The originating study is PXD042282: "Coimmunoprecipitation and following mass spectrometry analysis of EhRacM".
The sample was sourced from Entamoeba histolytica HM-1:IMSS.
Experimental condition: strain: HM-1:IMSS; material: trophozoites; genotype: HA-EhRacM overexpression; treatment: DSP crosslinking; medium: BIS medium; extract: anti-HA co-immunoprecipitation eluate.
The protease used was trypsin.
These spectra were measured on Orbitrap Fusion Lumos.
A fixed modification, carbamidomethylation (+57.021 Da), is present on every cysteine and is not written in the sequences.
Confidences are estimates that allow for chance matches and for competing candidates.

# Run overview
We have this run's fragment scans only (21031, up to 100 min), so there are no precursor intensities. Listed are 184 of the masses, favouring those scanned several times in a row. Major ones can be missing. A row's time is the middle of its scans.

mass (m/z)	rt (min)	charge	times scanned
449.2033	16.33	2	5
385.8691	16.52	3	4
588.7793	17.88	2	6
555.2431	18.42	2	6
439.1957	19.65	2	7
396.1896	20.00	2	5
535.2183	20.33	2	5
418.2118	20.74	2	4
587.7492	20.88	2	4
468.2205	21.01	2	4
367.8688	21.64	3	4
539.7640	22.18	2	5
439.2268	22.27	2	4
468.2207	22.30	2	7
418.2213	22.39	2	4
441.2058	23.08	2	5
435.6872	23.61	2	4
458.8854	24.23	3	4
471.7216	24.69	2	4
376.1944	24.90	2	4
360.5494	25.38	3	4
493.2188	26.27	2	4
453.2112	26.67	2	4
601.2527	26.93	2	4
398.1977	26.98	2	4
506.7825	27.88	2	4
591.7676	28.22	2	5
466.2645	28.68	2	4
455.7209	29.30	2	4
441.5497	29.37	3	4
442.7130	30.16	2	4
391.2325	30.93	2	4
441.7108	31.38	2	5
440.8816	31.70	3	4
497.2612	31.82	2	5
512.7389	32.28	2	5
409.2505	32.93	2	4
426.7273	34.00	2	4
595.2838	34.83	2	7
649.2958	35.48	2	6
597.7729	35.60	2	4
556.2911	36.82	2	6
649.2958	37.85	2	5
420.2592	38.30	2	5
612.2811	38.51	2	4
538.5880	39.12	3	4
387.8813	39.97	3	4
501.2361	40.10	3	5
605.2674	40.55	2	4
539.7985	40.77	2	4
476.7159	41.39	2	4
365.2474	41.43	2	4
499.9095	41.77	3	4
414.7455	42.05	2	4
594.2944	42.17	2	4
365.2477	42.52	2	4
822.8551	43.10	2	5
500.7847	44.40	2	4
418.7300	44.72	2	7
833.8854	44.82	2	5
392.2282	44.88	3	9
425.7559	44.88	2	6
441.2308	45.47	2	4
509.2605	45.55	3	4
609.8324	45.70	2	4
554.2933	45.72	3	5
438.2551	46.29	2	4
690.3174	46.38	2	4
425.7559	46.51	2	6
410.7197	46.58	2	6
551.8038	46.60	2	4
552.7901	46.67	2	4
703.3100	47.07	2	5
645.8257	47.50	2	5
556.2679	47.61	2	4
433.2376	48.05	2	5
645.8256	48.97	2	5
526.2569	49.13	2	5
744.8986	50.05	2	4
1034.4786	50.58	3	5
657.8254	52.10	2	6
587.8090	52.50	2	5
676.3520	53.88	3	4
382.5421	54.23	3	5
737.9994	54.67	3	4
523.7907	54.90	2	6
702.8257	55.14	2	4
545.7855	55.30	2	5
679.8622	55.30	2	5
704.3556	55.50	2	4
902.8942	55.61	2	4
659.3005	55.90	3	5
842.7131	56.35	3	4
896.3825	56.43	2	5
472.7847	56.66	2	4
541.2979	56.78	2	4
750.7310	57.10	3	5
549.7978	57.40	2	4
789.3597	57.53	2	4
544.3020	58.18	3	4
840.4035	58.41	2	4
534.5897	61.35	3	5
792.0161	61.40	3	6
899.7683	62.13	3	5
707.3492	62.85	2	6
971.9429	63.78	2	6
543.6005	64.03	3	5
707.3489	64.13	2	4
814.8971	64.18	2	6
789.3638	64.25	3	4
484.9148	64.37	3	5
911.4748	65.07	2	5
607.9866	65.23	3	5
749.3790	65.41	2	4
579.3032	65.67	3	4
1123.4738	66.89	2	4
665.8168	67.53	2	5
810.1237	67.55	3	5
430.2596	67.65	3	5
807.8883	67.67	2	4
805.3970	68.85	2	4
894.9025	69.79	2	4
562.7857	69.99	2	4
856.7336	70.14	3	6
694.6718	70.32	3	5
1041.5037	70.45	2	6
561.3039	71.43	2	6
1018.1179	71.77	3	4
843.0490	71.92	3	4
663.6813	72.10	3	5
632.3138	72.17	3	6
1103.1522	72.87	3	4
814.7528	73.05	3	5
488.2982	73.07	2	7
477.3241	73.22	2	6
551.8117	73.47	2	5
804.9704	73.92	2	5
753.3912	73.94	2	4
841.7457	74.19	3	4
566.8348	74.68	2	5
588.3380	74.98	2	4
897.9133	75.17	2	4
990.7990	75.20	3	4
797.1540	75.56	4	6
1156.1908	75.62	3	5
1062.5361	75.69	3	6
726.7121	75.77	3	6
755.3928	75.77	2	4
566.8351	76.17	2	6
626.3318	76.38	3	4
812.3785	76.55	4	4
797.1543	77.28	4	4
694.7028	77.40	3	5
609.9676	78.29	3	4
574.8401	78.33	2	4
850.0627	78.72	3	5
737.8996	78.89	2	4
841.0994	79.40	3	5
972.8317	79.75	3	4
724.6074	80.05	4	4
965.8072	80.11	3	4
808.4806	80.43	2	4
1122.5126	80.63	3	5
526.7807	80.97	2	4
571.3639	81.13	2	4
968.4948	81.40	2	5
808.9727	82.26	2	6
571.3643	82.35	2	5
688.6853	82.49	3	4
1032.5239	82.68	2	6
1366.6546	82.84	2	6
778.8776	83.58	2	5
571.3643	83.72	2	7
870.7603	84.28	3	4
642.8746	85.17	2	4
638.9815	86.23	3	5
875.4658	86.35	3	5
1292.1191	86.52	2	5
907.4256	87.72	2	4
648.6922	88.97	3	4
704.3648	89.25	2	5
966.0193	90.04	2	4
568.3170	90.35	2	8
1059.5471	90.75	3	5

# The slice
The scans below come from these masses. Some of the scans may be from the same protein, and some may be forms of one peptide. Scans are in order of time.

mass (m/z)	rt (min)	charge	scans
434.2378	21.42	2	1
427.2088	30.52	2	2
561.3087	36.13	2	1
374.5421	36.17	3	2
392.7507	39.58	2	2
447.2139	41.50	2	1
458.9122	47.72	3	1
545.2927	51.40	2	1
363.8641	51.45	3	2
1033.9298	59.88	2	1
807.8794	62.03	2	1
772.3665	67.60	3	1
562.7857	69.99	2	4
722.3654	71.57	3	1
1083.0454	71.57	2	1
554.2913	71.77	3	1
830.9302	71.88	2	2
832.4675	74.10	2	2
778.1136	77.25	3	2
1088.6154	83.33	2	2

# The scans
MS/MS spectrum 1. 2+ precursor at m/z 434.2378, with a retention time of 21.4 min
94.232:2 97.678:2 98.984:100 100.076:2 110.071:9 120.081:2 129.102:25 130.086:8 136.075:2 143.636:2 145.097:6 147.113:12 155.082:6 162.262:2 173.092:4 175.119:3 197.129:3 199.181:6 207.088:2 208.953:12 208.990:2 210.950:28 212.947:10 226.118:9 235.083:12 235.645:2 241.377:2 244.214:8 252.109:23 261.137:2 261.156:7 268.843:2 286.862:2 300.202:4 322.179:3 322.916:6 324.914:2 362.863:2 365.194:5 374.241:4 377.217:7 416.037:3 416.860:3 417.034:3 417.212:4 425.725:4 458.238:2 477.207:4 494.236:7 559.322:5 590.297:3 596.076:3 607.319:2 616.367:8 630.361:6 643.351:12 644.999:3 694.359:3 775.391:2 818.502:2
Best match: NHIELNK - 0.99
From: Glycosyltransferase, putative (EHI_085980, C4M353)
Fragment matches:
147.113,y1
261.156,y2
374.241,y3
616.367,y5
377.217,y6^2
252.109,b2
365.194,b3
494.236,b4
607.319,b5
129.102,y1-18
130.086,y1-17
235.083,b2-17
477.207,b4-17
590.297,b5-17
425.725,parent-17^2
110.071,immonium H

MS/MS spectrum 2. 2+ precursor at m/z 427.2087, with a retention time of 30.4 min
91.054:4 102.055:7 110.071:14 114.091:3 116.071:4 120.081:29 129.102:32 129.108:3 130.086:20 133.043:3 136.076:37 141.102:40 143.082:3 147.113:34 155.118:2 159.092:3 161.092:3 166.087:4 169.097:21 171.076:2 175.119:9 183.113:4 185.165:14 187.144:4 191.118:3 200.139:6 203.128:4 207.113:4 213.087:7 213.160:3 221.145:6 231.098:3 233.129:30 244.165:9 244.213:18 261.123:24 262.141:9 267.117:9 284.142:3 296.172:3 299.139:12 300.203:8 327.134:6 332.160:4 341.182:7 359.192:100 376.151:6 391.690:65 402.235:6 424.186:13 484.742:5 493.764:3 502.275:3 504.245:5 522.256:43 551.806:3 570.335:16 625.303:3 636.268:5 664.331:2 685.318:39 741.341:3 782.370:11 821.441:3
Best match: APYYPDK - 0.99
From: Glycosyltransferase, putative (EHI_085980, C4M353)
Fragment matches:
147.113,y1
262.141,y2
359.192,y3
522.256,y4
685.318,y5
782.370,y6
391.690,y6^2
169.097,b2
332.160,b3
129.102,y1-18
130.086,y1-17
341.182,y3-18
504.245,y4-18
141.102,a2
213.087,int(PD)
233.129,int(PY-28)
261.123,int(PY)
299.139,int(YY-28)
327.134,int(YY)
376.151,int(YPD)
424.186,int(PYY)
636.268,int(PYYPD)
136.076,immonium Y

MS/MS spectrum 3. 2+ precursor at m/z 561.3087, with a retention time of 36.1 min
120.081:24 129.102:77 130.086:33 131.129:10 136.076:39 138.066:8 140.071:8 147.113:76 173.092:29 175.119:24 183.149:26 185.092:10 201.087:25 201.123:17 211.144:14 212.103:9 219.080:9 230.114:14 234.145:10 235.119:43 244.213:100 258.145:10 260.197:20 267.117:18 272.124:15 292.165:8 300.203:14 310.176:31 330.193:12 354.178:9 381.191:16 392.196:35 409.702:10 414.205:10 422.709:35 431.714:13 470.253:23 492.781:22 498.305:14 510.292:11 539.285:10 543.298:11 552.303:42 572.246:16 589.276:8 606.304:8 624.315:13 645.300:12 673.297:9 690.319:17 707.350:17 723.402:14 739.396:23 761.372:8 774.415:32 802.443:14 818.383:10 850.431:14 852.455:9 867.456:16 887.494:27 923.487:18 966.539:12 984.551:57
Best match: HPLFEHTLK - 0.99
From: Glycosyltransferase, putative (EHI_085980, C4M353)
Fragment matches:
147.113,y1
260.197,y2
498.305,y4
774.415,y6
887.494,y7
984.551,y8
492.781,y8^2
235.119,b2
624.315,b5
761.372,b6
381.191,b6^2
431.714,b7^2
129.102,y1-18
130.086,y1-17
966.539,y8-18
330.193,b3-18
606.304,b5-18
422.709,b7-18^2
552.303,parent-18^2
120.081,immonium F

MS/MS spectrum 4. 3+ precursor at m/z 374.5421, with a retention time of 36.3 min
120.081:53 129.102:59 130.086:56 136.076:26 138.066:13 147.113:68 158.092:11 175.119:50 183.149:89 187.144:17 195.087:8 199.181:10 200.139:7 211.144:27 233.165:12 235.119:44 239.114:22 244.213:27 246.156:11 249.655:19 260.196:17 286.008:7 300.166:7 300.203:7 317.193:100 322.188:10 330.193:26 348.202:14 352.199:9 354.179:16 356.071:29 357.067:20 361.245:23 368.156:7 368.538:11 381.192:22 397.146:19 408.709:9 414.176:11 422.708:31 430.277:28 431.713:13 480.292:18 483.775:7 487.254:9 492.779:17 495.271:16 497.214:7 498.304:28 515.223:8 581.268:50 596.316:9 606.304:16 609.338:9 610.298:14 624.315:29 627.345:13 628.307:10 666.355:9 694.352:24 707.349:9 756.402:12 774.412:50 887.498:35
Same neutral mass as scan 3, at another charge and at about the same time. Shared peaks include that scan's b6^2, b7^2, y1, y2, y4, y6, y7 and y8^2.
Best match: HPLFEHTLK - 0.99
From: Glycosyltransferase, putative (EHI_085980, C4M353)
Fragment matches:
147.113,y1
260.196,y2
361.245,y3
498.304,y4
249.655,y4^2
627.345,y5
774.412,y6
887.498,y7
492.779,y8^2
235.119,b2
348.202,b3
495.271,b4
624.315,b5
381.192,b6^2
431.713,b7^2
129.102,y1-18
130.086,y1-17
480.292,y4-18
609.338,y5-18
756.402,y6-18
483.775,y8-18^2
330.193,b3-18
606.304,b5-18
422.708,b7-18^2
596.316,a5
368.538,parent-18^3
183.149,int(PL-28)
211.144,int(PL)
239.114,int(HT)
352.199,int(HTL)
368.156,int(EHT)
414.176,int(FEH)
487.254,int(PLFE)
515.223,int(FEHT)
120.081,immonium F

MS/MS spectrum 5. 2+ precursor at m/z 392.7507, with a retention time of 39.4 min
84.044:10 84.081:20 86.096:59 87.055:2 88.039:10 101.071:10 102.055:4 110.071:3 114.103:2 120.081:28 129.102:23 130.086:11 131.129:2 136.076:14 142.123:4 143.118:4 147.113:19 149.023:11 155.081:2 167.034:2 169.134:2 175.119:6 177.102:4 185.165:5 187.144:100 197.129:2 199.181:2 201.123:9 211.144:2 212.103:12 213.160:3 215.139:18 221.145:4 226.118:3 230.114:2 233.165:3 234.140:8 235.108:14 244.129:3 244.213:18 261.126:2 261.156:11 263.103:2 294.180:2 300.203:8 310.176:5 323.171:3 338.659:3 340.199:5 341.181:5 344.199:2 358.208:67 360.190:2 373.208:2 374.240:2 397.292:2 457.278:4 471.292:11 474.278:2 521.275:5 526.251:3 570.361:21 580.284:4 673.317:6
Best match: TIVLPNK - 0.99
From: Glycosyltransferase, putative (EHI_085980, C4M353)
Fragment matches:
147.113,y1
261.156,y2
358.208,y3
471.292,y4
570.361,y5
215.139,b2
129.102,y1-18
130.086,y1-17
244.129,y2-17
340.199,y3-18
341.181,y3-17
197.129,b2-18
187.144,a2
185.165,int(IV-28)
211.144,int(LP)
212.103,int(PN)
213.160,int(IV)
84.081,immonium K-17
86.096,immonium L/I
87.055,immonium N

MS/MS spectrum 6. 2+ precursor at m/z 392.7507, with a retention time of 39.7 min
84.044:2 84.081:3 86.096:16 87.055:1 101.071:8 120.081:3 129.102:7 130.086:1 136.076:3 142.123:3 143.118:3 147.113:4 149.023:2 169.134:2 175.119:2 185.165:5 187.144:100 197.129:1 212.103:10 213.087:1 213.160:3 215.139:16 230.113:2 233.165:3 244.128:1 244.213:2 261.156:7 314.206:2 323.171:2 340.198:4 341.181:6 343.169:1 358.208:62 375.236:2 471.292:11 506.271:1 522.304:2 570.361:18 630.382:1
Same precursor as scan 5 and at about the same time. Shared peaks include scan 5's b2, y1, y2, y3, y4 and y5.
Best match: TIVLPNK - 0.99
From: Glycosyltransferase, putative (EHI_085980, C4M353)
Fragment matches:
147.113,y1
261.156,y2
358.208,y3
471.292,y4
570.361,y5
215.139,b2
314.206,b3
129.102,y1-18
130.086,y1-17
244.128,y2-17
340.198,y3-18
341.181,y3-17
197.129,b2-18
187.144,a2
185.165,int(IV-28)
212.103,int(PN)
213.160,int(IV)
84.081,immonium K-17
86.096,immonium L/I
87.055,immonium N

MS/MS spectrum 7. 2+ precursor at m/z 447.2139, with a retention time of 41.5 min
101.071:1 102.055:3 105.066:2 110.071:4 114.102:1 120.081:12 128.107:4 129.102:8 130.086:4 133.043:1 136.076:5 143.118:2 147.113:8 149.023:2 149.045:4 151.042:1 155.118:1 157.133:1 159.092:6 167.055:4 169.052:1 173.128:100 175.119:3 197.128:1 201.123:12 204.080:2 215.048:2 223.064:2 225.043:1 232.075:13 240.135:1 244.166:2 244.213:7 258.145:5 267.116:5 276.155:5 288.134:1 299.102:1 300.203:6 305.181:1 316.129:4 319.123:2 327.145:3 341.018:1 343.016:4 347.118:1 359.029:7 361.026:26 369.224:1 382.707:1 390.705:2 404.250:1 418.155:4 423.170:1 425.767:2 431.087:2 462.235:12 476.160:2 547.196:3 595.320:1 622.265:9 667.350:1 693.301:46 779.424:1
Best match: SIACWEK - 0.99
From: Glycosyltransferase, putative (EHI_085980, C4M353)
Fragment matches:
147.113,y1
276.155,y2
462.235,y3
622.265,y4
693.301,y5
201.123,b2
129.102,y1-18
130.086,y1-17
258.145,y2-18
173.128,a2
244.166,a3
204.080,int(AC-28)
232.075,int(AC)
288.134,int(WE-28)
316.129,int(WE)
319.123,int(CW-28)
347.118,int(CW)
418.155,int(ACW)
476.160,int(CWE)
547.196,int(ACWE)
102.055,immonium E
133.043,immonium C(cam)
159.092,immonium W

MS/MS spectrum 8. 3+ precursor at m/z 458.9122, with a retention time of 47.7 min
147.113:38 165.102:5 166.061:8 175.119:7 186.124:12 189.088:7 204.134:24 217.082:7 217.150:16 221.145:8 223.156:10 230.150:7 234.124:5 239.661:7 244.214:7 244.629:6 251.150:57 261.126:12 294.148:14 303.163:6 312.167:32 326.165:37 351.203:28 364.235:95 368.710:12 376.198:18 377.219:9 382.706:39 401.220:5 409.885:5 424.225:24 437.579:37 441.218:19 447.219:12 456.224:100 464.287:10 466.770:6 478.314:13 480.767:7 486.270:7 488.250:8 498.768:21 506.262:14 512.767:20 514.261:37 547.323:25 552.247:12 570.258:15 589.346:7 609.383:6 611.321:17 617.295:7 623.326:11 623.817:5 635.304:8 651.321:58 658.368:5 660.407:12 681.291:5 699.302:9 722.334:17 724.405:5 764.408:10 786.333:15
Best match: ERVEHLM(ox)IFGK - 0.98
From: Glycosyltransferase, putative (EHI_085980, C4M353)
Fragment matches:
147.113,y1
204.134,y2
351.203,y3
464.287,y4
611.321,y5
724.405,y6
514.261,b4
651.321,b5
326.165,b5^2
764.408,b6
382.706,b6^2
456.224,b7^2
512.767,b8^2
186.124,y2-18
547.323,y5-64
660.407,y6-64
447.219,b7-18^2
486.270,a4
623.326,a5
437.579,parent-64^3
Looks chimeric with: LHLPQSEEFM(ox)K (3+), giving b2 251.150, y2 294.148, b3 364.235, y3 441.218, y4 570.258, b5 589.346, y5 699.302, y6 786.333

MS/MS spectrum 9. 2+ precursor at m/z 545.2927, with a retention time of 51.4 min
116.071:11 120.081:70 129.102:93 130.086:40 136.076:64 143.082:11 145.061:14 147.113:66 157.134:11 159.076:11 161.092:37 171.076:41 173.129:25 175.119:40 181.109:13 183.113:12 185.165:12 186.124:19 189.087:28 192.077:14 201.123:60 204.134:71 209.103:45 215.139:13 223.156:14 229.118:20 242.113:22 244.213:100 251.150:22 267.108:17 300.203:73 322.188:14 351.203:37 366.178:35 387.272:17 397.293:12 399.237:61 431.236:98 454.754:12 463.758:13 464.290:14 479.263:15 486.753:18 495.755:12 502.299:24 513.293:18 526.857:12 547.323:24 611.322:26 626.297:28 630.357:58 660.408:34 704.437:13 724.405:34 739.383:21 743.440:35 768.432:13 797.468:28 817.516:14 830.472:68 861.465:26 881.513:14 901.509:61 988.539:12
Relative to scan 8, this peptide measures about 285.14 Da lighter. Recurring here: scan 8's y1, y2, y3, y4, y5 and y6. Shifted by that mass: that scan's b4 to 229.118 (b2 here), b5 to 366.178 (b3 here), b6 to 479.263 (b4 here).
Best match: VEHLM(ox)IFGK - 0.99
From: Glycosyltransferase, putative (EHI_085980, C4M353)
Fragment matches:
147.113,y1
204.134,y2
351.203,y3
464.290,y4
611.322,y5
724.405,y6
861.465,y7
431.236,y7^2
495.755,y8^2
229.118,b2
366.178,b3
479.263,b4
626.297,b5
739.383,b6
129.102,y1-18
130.086,y1-17
186.124,y2-18
547.323,y5-64
660.408,y6-64
797.468,y7-64
399.237,y7-64^2
463.758,y8-64^2
486.753,y8-18^2
201.123,a2
513.293,parent-64^2
120.081,immonium F

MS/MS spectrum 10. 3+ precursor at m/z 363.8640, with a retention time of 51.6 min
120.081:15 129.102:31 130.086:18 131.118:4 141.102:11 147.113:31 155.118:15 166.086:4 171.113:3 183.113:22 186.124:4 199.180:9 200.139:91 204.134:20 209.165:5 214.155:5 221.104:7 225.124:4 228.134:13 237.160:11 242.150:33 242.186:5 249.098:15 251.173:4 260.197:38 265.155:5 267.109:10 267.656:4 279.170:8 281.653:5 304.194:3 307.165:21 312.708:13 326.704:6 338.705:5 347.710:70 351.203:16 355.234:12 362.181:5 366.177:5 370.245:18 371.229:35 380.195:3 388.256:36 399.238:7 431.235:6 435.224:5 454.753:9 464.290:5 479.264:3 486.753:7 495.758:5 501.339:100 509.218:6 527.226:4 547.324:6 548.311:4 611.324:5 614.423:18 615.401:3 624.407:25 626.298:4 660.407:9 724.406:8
Same neutral mass as scan 9, at another charge and at about the same time. The peaks in common include that scan's y1, y2, y3, y4, y5, y6, y7^2 and y8^2.
Best match: VEHLM(ox)IFGK - 0.99
From: Glycosyltransferase, putative (EHI_085980, C4M353)
Fragment matches:
147.113,y1
204.134,y2
351.203,y3
464.290,y4
611.324,y5
724.406,y6
431.235,y7^2
495.758,y8^2
366.177,b3
479.264,b4
626.298,b5
129.102,y1-18
130.086,y1-17
186.124,y2-18
547.324,y5-64
660.407,y6-64
399.238,y7-64^2
486.753,y8-18^2
120.081,immonium F

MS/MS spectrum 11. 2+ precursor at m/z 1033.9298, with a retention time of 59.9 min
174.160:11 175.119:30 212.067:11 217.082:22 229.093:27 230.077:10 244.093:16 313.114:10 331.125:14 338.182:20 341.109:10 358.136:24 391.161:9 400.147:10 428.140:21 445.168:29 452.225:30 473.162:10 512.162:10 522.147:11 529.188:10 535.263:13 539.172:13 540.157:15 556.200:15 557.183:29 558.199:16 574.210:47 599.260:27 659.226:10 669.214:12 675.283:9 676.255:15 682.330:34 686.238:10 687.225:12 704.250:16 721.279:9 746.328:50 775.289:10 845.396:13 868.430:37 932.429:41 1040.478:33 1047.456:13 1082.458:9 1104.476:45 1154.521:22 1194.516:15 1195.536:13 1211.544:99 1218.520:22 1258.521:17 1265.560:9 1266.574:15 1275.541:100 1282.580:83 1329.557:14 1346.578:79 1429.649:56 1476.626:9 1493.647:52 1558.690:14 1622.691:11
Best match: TDNNEFAGNGDSVFM(ox)NYR - 0.99
From: Glycosyltransferase, putative (EHI_085980, C4M353)
Fragment matches:
175.119,y1
338.182,y2
452.225,y3
599.260,y4
746.328,y5
845.396,y6
932.429,y7
1047.456,y8
1104.476,y9
1218.520,y10
1275.541,y11
1346.578,y12
1493.647,y13
1622.691,y14
217.082,b2
331.125,b3
445.168,b4
574.210,b5
721.279,b6
535.263,y4-64
682.330,y5-64
868.430,y7-64
1040.478,y9-64
1154.521,y10-64
1211.544,y11-64
1258.521,y11-17
1282.580,y12-64
1329.557,y12-17
1429.649,y13-64
1476.626,y13-17
1558.690,y14-64
313.114,b3-18
428.140,b4-17
556.200,b5-18
557.183,b5-17
704.250,b6-17
775.289,b7-17
229.093,int(NN)
230.077,int(DN)
244.093,int(NE)
358.136,int(NNE)
391.161,int(NEF)
473.162,int(DNNE)

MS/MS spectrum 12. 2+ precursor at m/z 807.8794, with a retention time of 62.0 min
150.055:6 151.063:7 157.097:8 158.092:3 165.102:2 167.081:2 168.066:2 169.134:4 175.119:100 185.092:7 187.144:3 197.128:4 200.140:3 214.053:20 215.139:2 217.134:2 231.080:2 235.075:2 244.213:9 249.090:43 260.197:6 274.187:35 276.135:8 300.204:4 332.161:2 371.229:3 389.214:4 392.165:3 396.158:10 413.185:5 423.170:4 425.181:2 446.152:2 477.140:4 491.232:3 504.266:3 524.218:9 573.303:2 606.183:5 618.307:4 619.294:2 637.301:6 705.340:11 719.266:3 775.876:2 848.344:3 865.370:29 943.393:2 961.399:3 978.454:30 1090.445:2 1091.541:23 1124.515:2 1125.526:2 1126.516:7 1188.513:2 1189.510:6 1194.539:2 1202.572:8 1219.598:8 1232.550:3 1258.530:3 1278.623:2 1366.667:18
Best match: TM(ox)FQLICSNDEIK - 0.99
From: Glycosyltransferase, putative (EHI_085980, C4M353)
Fragment matches:
260.197,y2
504.266,y4
618.307,y5
705.340,y6
865.370,y7
978.454,y8
1091.541,y9
1219.598,y10
1366.667,y11
249.090,b2
396.158,b3
524.218,b4
637.301,b5
371.229,y3-18
848.344,y7-17
1202.572,y10-17
185.092,b2-64
231.080,b2-18
332.161,b3-64
573.303,b5-64
619.294,b5-18
775.876,parent-64^2
276.135,int(FQ)
423.170,int(M(ox)FQ)
446.152,int(SNDE)
477.140,int(CSND)

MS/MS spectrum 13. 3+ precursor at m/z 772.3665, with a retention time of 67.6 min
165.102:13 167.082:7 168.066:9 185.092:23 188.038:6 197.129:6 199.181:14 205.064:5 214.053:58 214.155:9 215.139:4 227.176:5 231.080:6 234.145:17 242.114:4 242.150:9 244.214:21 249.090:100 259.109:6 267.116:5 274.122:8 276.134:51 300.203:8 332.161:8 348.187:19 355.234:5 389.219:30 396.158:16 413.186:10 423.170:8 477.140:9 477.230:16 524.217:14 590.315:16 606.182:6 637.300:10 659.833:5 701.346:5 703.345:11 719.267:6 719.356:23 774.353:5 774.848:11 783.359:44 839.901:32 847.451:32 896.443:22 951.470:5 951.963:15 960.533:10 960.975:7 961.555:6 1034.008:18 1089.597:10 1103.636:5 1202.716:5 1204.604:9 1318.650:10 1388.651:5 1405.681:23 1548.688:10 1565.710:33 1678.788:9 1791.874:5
Against scan 12, the neutral mass is about 700.33 Da heavier. The peaks in common include that scan's b2, b3, b4 and b5. Shifted by that mass: that scan's y2 to 960.533 (y8 here), y4 to 1204.604 (y10 here), y5 to 1318.650 (y11 here), y6 to 1405.681 (y12 here), y7 to 1565.710 (y13 here).
Best match: TM(ox)FQLICSNDEIKELENSK - 0.99
From: Glycosyltransferase, putative (EHI_085980, C4M353)
Fragment matches:
234.145,y2
348.187,y3
477.230,y4
590.315,y5
719.356,y6
847.451,y7
960.533,y8
1204.604,y10
1318.650,y11
659.833,y11^2
1405.681,y12
703.345,y12^2
1565.710,y13
783.359,y13^2
1678.788,y14
839.901,y14^2
1791.874,y15
896.443,y15^2
1034.008,y17^2
249.090,b2
396.158,b3
524.217,b4
637.300,b5
701.346,y6-18
1388.651,y12-17
1548.688,y13-17
774.353,y13-18^2
774.848,y13-17^2
951.470,y16-18^2
951.963,y16-17^2
185.092,b2-64
231.080,b2-18
332.161,b3-64
199.181,int(LI-28)
214.155,int(QL-28)
227.176,int(LI)
242.150,int(QL)
274.122,int(IC)
276.134,int(FQ)
355.234,int(QLI)
389.219,int(FQL)
423.170,int(M(ox)FQ)
477.140,int(CSND)

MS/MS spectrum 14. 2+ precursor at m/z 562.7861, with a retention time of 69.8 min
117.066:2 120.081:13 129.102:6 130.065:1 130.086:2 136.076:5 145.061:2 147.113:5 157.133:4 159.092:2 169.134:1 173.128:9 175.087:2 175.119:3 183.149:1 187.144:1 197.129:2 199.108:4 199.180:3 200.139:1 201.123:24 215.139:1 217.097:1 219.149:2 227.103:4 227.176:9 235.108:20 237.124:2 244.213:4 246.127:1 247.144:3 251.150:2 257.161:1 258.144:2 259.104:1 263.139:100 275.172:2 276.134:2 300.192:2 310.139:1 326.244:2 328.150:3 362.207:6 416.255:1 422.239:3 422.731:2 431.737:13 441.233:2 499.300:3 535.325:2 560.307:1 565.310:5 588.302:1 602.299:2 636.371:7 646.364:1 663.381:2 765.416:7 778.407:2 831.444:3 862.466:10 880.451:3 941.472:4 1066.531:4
Best match: DFPETLFQK - 0.99
From: Glycosyltransferase, putative (EHI_085980, C4M353)
Fragment matches:
147.113,y1
275.172,y2
422.239,y3
535.325,y4
636.371,y5
765.416,y6
862.466,y7
431.737,y7^2
129.102,y1-18
130.086,y1-17
257.161,y2-18
258.144,y2-17
422.731,y7-18^2
235.108,a2
310.139,int(PET-18)
328.150,int(PET)
362.207,int(TLF)
441.233,int(PETL)
588.302,int(PETLF)
120.081,immonium F

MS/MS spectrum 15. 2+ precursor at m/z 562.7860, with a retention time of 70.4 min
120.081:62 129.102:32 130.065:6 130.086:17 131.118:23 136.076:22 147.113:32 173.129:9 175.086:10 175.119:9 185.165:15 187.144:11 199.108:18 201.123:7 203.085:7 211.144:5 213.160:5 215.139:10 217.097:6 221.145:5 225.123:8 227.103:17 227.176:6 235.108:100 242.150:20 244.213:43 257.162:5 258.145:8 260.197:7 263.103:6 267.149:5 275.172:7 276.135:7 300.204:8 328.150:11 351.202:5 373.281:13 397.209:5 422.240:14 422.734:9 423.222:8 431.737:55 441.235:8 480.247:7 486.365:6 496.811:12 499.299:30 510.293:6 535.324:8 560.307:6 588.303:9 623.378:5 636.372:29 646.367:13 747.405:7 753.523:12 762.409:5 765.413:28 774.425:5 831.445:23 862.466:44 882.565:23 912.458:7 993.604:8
Same precursor as scan 14. Recurring here: that scan's y1, y2, y3, y4, y5, y6, y7 and y7^2.
Best match: DFPETLFQK - 0.99
From: Glycosyltransferase, putative (EHI_085980, C4M353)
Fragment matches:
147.113,y1
275.172,y2
422.240,y3
535.324,y4
636.372,y5
765.413,y6
862.466,y7
431.737,y7^2
263.103,b2
129.102,y1-18
130.086,y1-17
257.162,y2-18
258.145,y2-17
747.405,y6-18
422.734,y7-18^2
423.222,y7-17^2
235.108,a2
187.144,int(TL-28)
199.108,int(PE-28)
215.139,int(TL)
227.103,int(PE)
276.135,int(FQ)
328.150,int(PET)
441.235,int(PETL)
588.303,int(PETLF)
120.081,immonium F
Looks chimeric with: IQEGPLILLK (2+), giving b2 242.150, y2 260.197, y3 373.281, y4 486.365, y7 753.523, y8 882.565

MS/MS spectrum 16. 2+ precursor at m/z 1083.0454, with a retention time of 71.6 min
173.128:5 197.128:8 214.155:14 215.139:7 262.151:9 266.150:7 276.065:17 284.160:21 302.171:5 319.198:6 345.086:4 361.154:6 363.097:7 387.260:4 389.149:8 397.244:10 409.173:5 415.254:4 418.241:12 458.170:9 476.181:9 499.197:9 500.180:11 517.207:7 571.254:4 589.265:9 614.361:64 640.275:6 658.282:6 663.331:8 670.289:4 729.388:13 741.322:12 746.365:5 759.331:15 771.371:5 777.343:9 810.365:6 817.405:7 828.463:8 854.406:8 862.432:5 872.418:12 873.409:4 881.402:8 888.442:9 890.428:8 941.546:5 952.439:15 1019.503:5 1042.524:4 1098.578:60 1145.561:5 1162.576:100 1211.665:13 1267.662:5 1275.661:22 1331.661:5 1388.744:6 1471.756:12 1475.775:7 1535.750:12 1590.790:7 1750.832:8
Best match: ITSICDSLLPIAAM(ox)NTETAK - 0.99
From: Glycosyltransferase, putative (EHI_085980, C4M353)
Fragment matches:
319.198,y3
663.331,y6
810.365,y7
881.402,y8
952.439,y9
1162.576,y11
1275.661,y12
1388.744,y13
1475.775,y14
1590.790,y15
1750.832,y16
215.139,b2
302.171,b3
415.254,b4
777.343,b7
890.428,b8
746.365,y7-64
817.405,y8-64
888.442,y9-64
1098.578,y11-64
1211.665,y12-64
729.388,y14-18^2
197.128,b2-18
284.160,b3-18
397.244,b4-18
759.331,b7-18
872.418,b8-18
387.260,a4
862.432,a8
276.065,int(CD)
345.086,int(CDS-18)
361.154,int(SIC)
363.097,int(CDS)
389.149,int(ICD)
476.181,int(SICD)

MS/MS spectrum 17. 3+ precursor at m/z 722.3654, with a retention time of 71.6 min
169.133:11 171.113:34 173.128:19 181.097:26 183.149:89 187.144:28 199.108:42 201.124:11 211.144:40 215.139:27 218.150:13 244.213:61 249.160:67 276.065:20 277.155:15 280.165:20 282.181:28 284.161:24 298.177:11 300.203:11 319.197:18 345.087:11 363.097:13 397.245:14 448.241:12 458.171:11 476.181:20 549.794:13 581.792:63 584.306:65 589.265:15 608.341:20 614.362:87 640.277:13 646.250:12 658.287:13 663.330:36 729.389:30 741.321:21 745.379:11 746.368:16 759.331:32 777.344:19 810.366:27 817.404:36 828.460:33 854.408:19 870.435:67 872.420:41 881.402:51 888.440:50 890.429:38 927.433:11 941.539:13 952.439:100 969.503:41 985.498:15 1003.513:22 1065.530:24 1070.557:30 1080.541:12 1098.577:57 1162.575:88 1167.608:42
The same neutral mass as scan 16, in a different charge state and at about the same time. Shared peaks include scan 16's b7, b8, y3, y6, y7, y8, y9 and y11.
Best match: ITSICDSLLPIAAM(ox)NTETAK - 0.99
From: Glycosyltransferase, putative (EHI_085980, C4M353)
Fragment matches:
218.150,y2
319.197,y3
448.241,y4
663.330,y6
810.366,y7
881.402,y8
952.439,y9
1065.530,y10
1162.575,y11
581.792,y11^2
215.139,b2
777.344,b7
890.429,b8
1003.513,b9
201.124,y2-17
746.368,y7-64
817.404,y8-64
888.440,y9-64
1098.577,y11-64
549.794,y11-64^2
729.389,y14-18^2
284.161,b3-18
397.245,b4-18
759.331,b7-18
872.420,b8-18
985.498,b9-18
187.144,a2
282.181,int(PIA)
345.087,int(CDS-18)
363.097,int(CDS)
476.181,int(SICD)

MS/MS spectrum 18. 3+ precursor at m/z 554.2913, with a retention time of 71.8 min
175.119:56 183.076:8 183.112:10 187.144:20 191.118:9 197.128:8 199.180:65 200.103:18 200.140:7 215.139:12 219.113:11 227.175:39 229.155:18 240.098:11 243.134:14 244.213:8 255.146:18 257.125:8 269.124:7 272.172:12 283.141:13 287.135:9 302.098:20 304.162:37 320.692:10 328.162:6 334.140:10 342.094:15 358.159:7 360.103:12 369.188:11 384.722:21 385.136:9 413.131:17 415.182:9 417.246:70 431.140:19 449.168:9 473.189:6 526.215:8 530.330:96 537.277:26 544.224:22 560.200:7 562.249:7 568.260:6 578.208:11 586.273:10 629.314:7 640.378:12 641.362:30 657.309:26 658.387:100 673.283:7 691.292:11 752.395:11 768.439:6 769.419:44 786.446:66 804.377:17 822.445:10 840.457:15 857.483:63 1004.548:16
Best match: ILEDDAFAQQLIER - 0.99
From: Glycosyltransferase, putative (EHI_085980, C4M353)
Fragment matches:
175.119,y1
304.162,y2
417.246,y3
530.330,y4
658.387,y5
786.446,y6
857.483,y7
1004.548,y8
227.175,b2
586.273,b5
657.309,b6
804.377,b7
287.135,y2-17
640.378,y5-18
641.362,y5-17
320.692,y5-18^2
768.439,y6-18
769.419,y6-17
384.722,y6-18^2
840.457,y7-17
568.260,b5-18
199.180,a2
629.314,a6
191.118,int(AF-28)
200.103,int(AQ)
215.139,int(LE-28)
219.113,int(AF)
243.134,int(LE)
257.125,int(QQ)
302.098,int(DDA)
328.162,int(AQQ)
334.140,int(DAF)
342.094,int(EDD-18)
358.159,int(LED)
360.103,int(EDD)
431.140,int(EDDA)
449.168,int(DDAF)
473.189,int(LEDD)

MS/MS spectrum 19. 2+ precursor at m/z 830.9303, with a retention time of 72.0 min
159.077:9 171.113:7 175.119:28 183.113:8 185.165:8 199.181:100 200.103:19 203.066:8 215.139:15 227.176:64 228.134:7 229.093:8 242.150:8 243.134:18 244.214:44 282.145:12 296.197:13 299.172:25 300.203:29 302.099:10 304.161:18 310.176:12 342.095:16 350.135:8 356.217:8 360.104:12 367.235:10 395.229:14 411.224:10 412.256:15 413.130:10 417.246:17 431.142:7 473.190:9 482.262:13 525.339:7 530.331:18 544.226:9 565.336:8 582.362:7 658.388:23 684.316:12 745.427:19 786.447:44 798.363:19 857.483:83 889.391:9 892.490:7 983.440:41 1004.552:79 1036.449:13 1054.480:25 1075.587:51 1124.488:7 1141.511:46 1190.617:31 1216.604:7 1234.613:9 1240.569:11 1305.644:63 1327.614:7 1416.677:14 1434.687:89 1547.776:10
The same neutral mass as scan 18, in a different charge state and at about the same time. Shared peaks include that scan's y1, y2, y3, y4, y5, y6, y7 and y8.
Best match: ILEDDAFAQQLIER - 0.99
From: Glycosyltransferase, putative (EHI_085980, C4M353)
Fragment matches:
175.119,y1
304.161,y2
417.246,y3
530.331,y4
658.388,y5
786.447,y6
857.483,y7
1004.552,y8
1075.587,y9
1190.617,y10
1305.644,y11
1434.687,y12
1547.776,y13
227.176,b2
356.217,b3
1416.677,y12-18
199.181,a2
215.139,int(LE-28)
242.150,int(QL)
243.134,int(LE)
302.099,int(DDA)
342.095,int(EDD-18)
360.104,int(EDD)
431.142,int(EDDA)
473.190,int(LEDD)
Looks chimeric with: QAVIIGYFSDASVSAGQNSDATYK (3+), giving b2 200.103, b3 299.172, y2 310.176, y3 411.224, b4 412.256, y4 482.262, b5 525.339, b6 582.362, y6 684.316, b7 745.427, y7 798.363, b8 892.490, y9 983.440, y10 1054.480, y11 1141.511, y13 1327.614

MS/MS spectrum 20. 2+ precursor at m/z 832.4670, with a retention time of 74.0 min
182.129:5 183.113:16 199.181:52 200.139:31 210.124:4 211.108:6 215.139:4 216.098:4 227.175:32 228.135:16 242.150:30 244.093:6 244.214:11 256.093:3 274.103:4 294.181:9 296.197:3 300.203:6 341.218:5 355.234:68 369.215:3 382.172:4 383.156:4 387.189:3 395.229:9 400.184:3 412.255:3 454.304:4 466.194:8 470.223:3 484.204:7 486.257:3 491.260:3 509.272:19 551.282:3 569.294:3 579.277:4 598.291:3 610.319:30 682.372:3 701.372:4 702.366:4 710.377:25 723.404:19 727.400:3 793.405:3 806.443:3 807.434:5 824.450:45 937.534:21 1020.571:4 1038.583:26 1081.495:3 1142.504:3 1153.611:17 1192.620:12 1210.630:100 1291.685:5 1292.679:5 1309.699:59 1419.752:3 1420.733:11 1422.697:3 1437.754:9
Best match: ILQVGDTLTLTNTFK - 0.99
From: Glycosyltransferase, putative (EHI_085980, C4M353)
Fragment matches:
294.181,y2
395.229,y3
509.272,y4
610.319,y5
723.404,y6
824.450,y7
937.534,y8
1038.583,y9
1153.611,y10
1210.630,y11
1309.699,y12
1437.754,y13
227.175,b2
355.234,b3
454.304,b4
727.400,b7
491.260,y4-18
806.443,y7-18
1020.571,y9-18
1192.620,y11-18
1291.685,y12-18
1292.679,y12-17
1419.752,y13-18
1420.733,y13-17
710.377,b7-17
199.181,a2
200.139,int(QV-28)
215.139,int(TL)
216.098,int(TN)
228.135,int(QV)
242.150,int(LQ)
256.093,int(GDT-18)
274.103,int(GDT)
341.218,int(LQV)
387.189,int(GDTL)
400.184,int(QVGD)

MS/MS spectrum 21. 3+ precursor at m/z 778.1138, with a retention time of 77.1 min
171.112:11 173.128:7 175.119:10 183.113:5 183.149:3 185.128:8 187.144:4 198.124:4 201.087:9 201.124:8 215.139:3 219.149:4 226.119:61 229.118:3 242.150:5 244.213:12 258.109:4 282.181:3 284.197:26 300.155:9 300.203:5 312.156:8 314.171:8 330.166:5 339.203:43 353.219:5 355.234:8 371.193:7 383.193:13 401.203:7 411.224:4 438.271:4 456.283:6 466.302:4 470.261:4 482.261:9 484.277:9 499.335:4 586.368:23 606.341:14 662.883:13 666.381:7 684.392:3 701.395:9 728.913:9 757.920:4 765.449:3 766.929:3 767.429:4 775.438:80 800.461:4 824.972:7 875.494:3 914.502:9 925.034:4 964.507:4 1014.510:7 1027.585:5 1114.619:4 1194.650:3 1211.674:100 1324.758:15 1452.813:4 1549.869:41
Best match: GLIAEVTVPQLPSLNVDSPVKR - 0.99
From: Glycosyltransferase, putative (EHI_085980, C4M353)
Fragment matches:
175.119,y1
499.335,y4
586.368,y5
701.395,y6
800.461,y7
914.502,y8
1027.585,y9
1114.619,y10
1211.674,y11
606.341,y11^2
1324.758,y12
662.883,y12^2
1452.813,y13
1549.869,y14
775.438,y14^2
824.972,y15^2
875.494,y16^2
925.034,y17^2
171.112,b2
284.197,b3
355.234,b4
484.277,b5
684.392,b7
1194.650,y11-17
766.929,y14-17^2
666.381,b7-18
765.449,b8-18
456.283,a5
173.128,int(VT-28)
183.113,int(VT-18)
185.128,int(IA)
198.124,int(PQ-28)
201.087,int(AE)
201.124,int(VT)
226.119,int(PQ)
229.118,int(EV)
242.150,int(QL)
300.155,int(AEV)
312.156,int(EVT-18)
314.171,int(IAE)
330.166,int(EVT)
339.203,int(PQL)
401.203,int(AEVT)
438.271,int(VPQL)
767.429,y14-17^2 isotope

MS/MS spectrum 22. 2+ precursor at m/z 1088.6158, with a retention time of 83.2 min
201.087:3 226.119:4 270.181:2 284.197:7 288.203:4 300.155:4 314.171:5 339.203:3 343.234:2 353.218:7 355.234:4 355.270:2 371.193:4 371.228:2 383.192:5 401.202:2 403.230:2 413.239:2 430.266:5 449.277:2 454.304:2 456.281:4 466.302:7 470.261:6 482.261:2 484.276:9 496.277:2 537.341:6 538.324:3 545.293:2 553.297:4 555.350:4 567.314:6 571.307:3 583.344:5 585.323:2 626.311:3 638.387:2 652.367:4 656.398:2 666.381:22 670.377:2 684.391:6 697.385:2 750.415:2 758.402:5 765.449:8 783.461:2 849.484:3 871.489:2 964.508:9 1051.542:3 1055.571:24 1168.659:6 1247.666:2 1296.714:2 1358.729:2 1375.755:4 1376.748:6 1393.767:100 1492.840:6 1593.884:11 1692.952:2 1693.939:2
Compared with scan 21, the neutral mass is about 156.10 Da lighter. Shared peaks include scan 21's b3, b4, b5 and b7. Shifted by that mass: scan 21's y4 to 343.234 (y3 here), y5 to 430.266 (y4 here), y6 to 545.293 (y5 here), y8 to 758.402 (y7 here), y9 to 871.489 (y8 here).
Best match: GLIAEVTVPQLPSLNVDSPVK - 0.99
From: Glycosyltransferase, putative (EHI_085980, C4M353)
Fragment matches:
343.234,y3
430.266,y4
545.293,y5
758.402,y7
871.489,y8
1055.571,y10
1168.659,y11
1296.714,y12
1393.767,y13
697.385,y13^2
1492.840,y14
1593.884,y15
1692.952,y16
284.197,b3
355.234,b4
484.276,b5
583.344,b6
684.391,b7
783.461,b8
413.239,y4-17
1375.755,y13-18
1376.748,y13-17
666.381,b7-18
765.449,b8-18
456.281,a5
555.350,a6
656.398,a7
201.087,int(AE)
226.119,int(PQ)
300.155,int(AEV)
314.171,int(IAE)
339.203,int(PQL)
401.202,int(AEVT)
626.311,int(PSLNVD)

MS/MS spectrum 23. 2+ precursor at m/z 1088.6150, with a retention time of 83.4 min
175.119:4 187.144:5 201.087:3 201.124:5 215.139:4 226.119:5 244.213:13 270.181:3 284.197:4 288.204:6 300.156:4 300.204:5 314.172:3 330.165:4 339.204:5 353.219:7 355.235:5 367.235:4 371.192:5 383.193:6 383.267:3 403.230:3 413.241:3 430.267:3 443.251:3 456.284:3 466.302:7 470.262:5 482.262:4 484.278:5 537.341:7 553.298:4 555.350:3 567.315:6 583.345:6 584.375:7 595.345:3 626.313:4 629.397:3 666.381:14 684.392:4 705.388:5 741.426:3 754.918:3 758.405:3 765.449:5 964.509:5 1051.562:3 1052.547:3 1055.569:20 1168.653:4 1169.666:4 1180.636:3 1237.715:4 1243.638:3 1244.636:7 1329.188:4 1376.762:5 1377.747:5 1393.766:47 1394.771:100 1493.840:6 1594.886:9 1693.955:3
Same precursor as scan 22 and at about the same time. Recurring here: scan 22's b5, b6, b7, y4, y7, y10, y11 and y13.
Best match: GLIAEVTVPQLPSLNVDSPVK - 0.99
From: Glycosyltransferase, putative (EHI_085980, C4M353)
Fragment matches:
430.267,y4
758.405,y7
1055.569,y10
1168.653,y11
1393.766,y13
284.197,b3
355.235,b4
484.278,b5
583.345,b6
684.392,b7
413.241,y4-17
666.381,b7-18
765.449,b8-18
456.284,a5
555.350,a6
300.156,int(AEV)
314.172,int(IAE)
339.204,int(PQL)
626.313,int(PSLNVD)
1169.666,y11 isotope
Looks chimeric with: TLDIVIKDPQIDGVVVVLTPQAM(ox)TDPVAVAK (3+), giving b2 215.139, b3 330.165, b4 443.251, y6 584.375, y12 1243.638

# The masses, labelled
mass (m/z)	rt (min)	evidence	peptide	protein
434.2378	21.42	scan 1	NHIELNK	Glycosyltransferase, putative (C4M353)
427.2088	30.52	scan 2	APYYPDK	Glycosyltransferase, putative (C4M353)
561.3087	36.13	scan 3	HPLFEHTLK	Glycosyltransferase, putative (C4M353)
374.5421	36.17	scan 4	HPLFEHTLK	Glycosyltransferase, putative (C4M353)
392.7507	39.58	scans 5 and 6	TIVLPNK	Glycosyltransferase, putative (C4M353)
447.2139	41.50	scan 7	SIACWEK	Glycosyltransferase, putative (C4M353)
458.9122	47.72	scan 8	ERVEHLM(ox)IFGK	Glycosyltransferase, putative (C4M353)
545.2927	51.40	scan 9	VEHLM(ox)IFGK	Glycosyltransferase, putative (C4M353)
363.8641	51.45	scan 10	VEHLM(ox)IFGK	Glycosyltransferase, putative (C4M353)
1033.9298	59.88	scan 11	TDNNEFAGNGDSVFM(ox)NYR	Glycosyltransferase, putative (C4M353)
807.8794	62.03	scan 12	TM(ox)FQLICSNDEIK	Glycosyltransferase, putative (C4M353)
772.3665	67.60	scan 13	TM(ox)FQLICSNDEIKELENSK	Glycosyltransferase, putative (C4M353)
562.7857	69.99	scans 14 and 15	DFPETLFQK	Glycosyltransferase, putative (C4M353)
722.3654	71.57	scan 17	ITSICDSLLPIAAM(ox)NTETAK	Glycosyltransferase, putative (C4M353)
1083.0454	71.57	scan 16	ITSICDSLLPIAAM(ox)NTETAK	Glycosyltransferase, putative (C4M353)
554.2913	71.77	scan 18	ILEDDAFAQQLIER	Glycosyltransferase, putative (C4M353)
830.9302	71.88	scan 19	ILEDDAFAQQLIER	Glycosyltransferase, putative (C4M353)
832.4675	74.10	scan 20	ILQVGDTLTLTNTFK	Glycosyltransferase, putative (C4M353)
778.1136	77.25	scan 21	GLIAEVTVPQLPSLNVDSPVKR	Glycosyltransferase, putative (C4M353)
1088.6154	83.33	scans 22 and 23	GLIAEVTVPQLPSLNVDSPVK	Glycosyltransferase, putative (C4M353)

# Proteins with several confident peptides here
- Scans 1, 2, 3, 4, 5, 6, 7, 8, 9, 10, 11, 12, 13, 14, 15, 16, 17, 18, 19, 20, 21, 22 and 23: 16 peptides of Glycosyltransferase, putative (EHI_085980, C4M353). These scans cover residues 167-175, 240-263, 267-288, 334-340, 384-397, 433-457, 476-495, 572-597, 637-643 and 650-660 of its 1375 residues.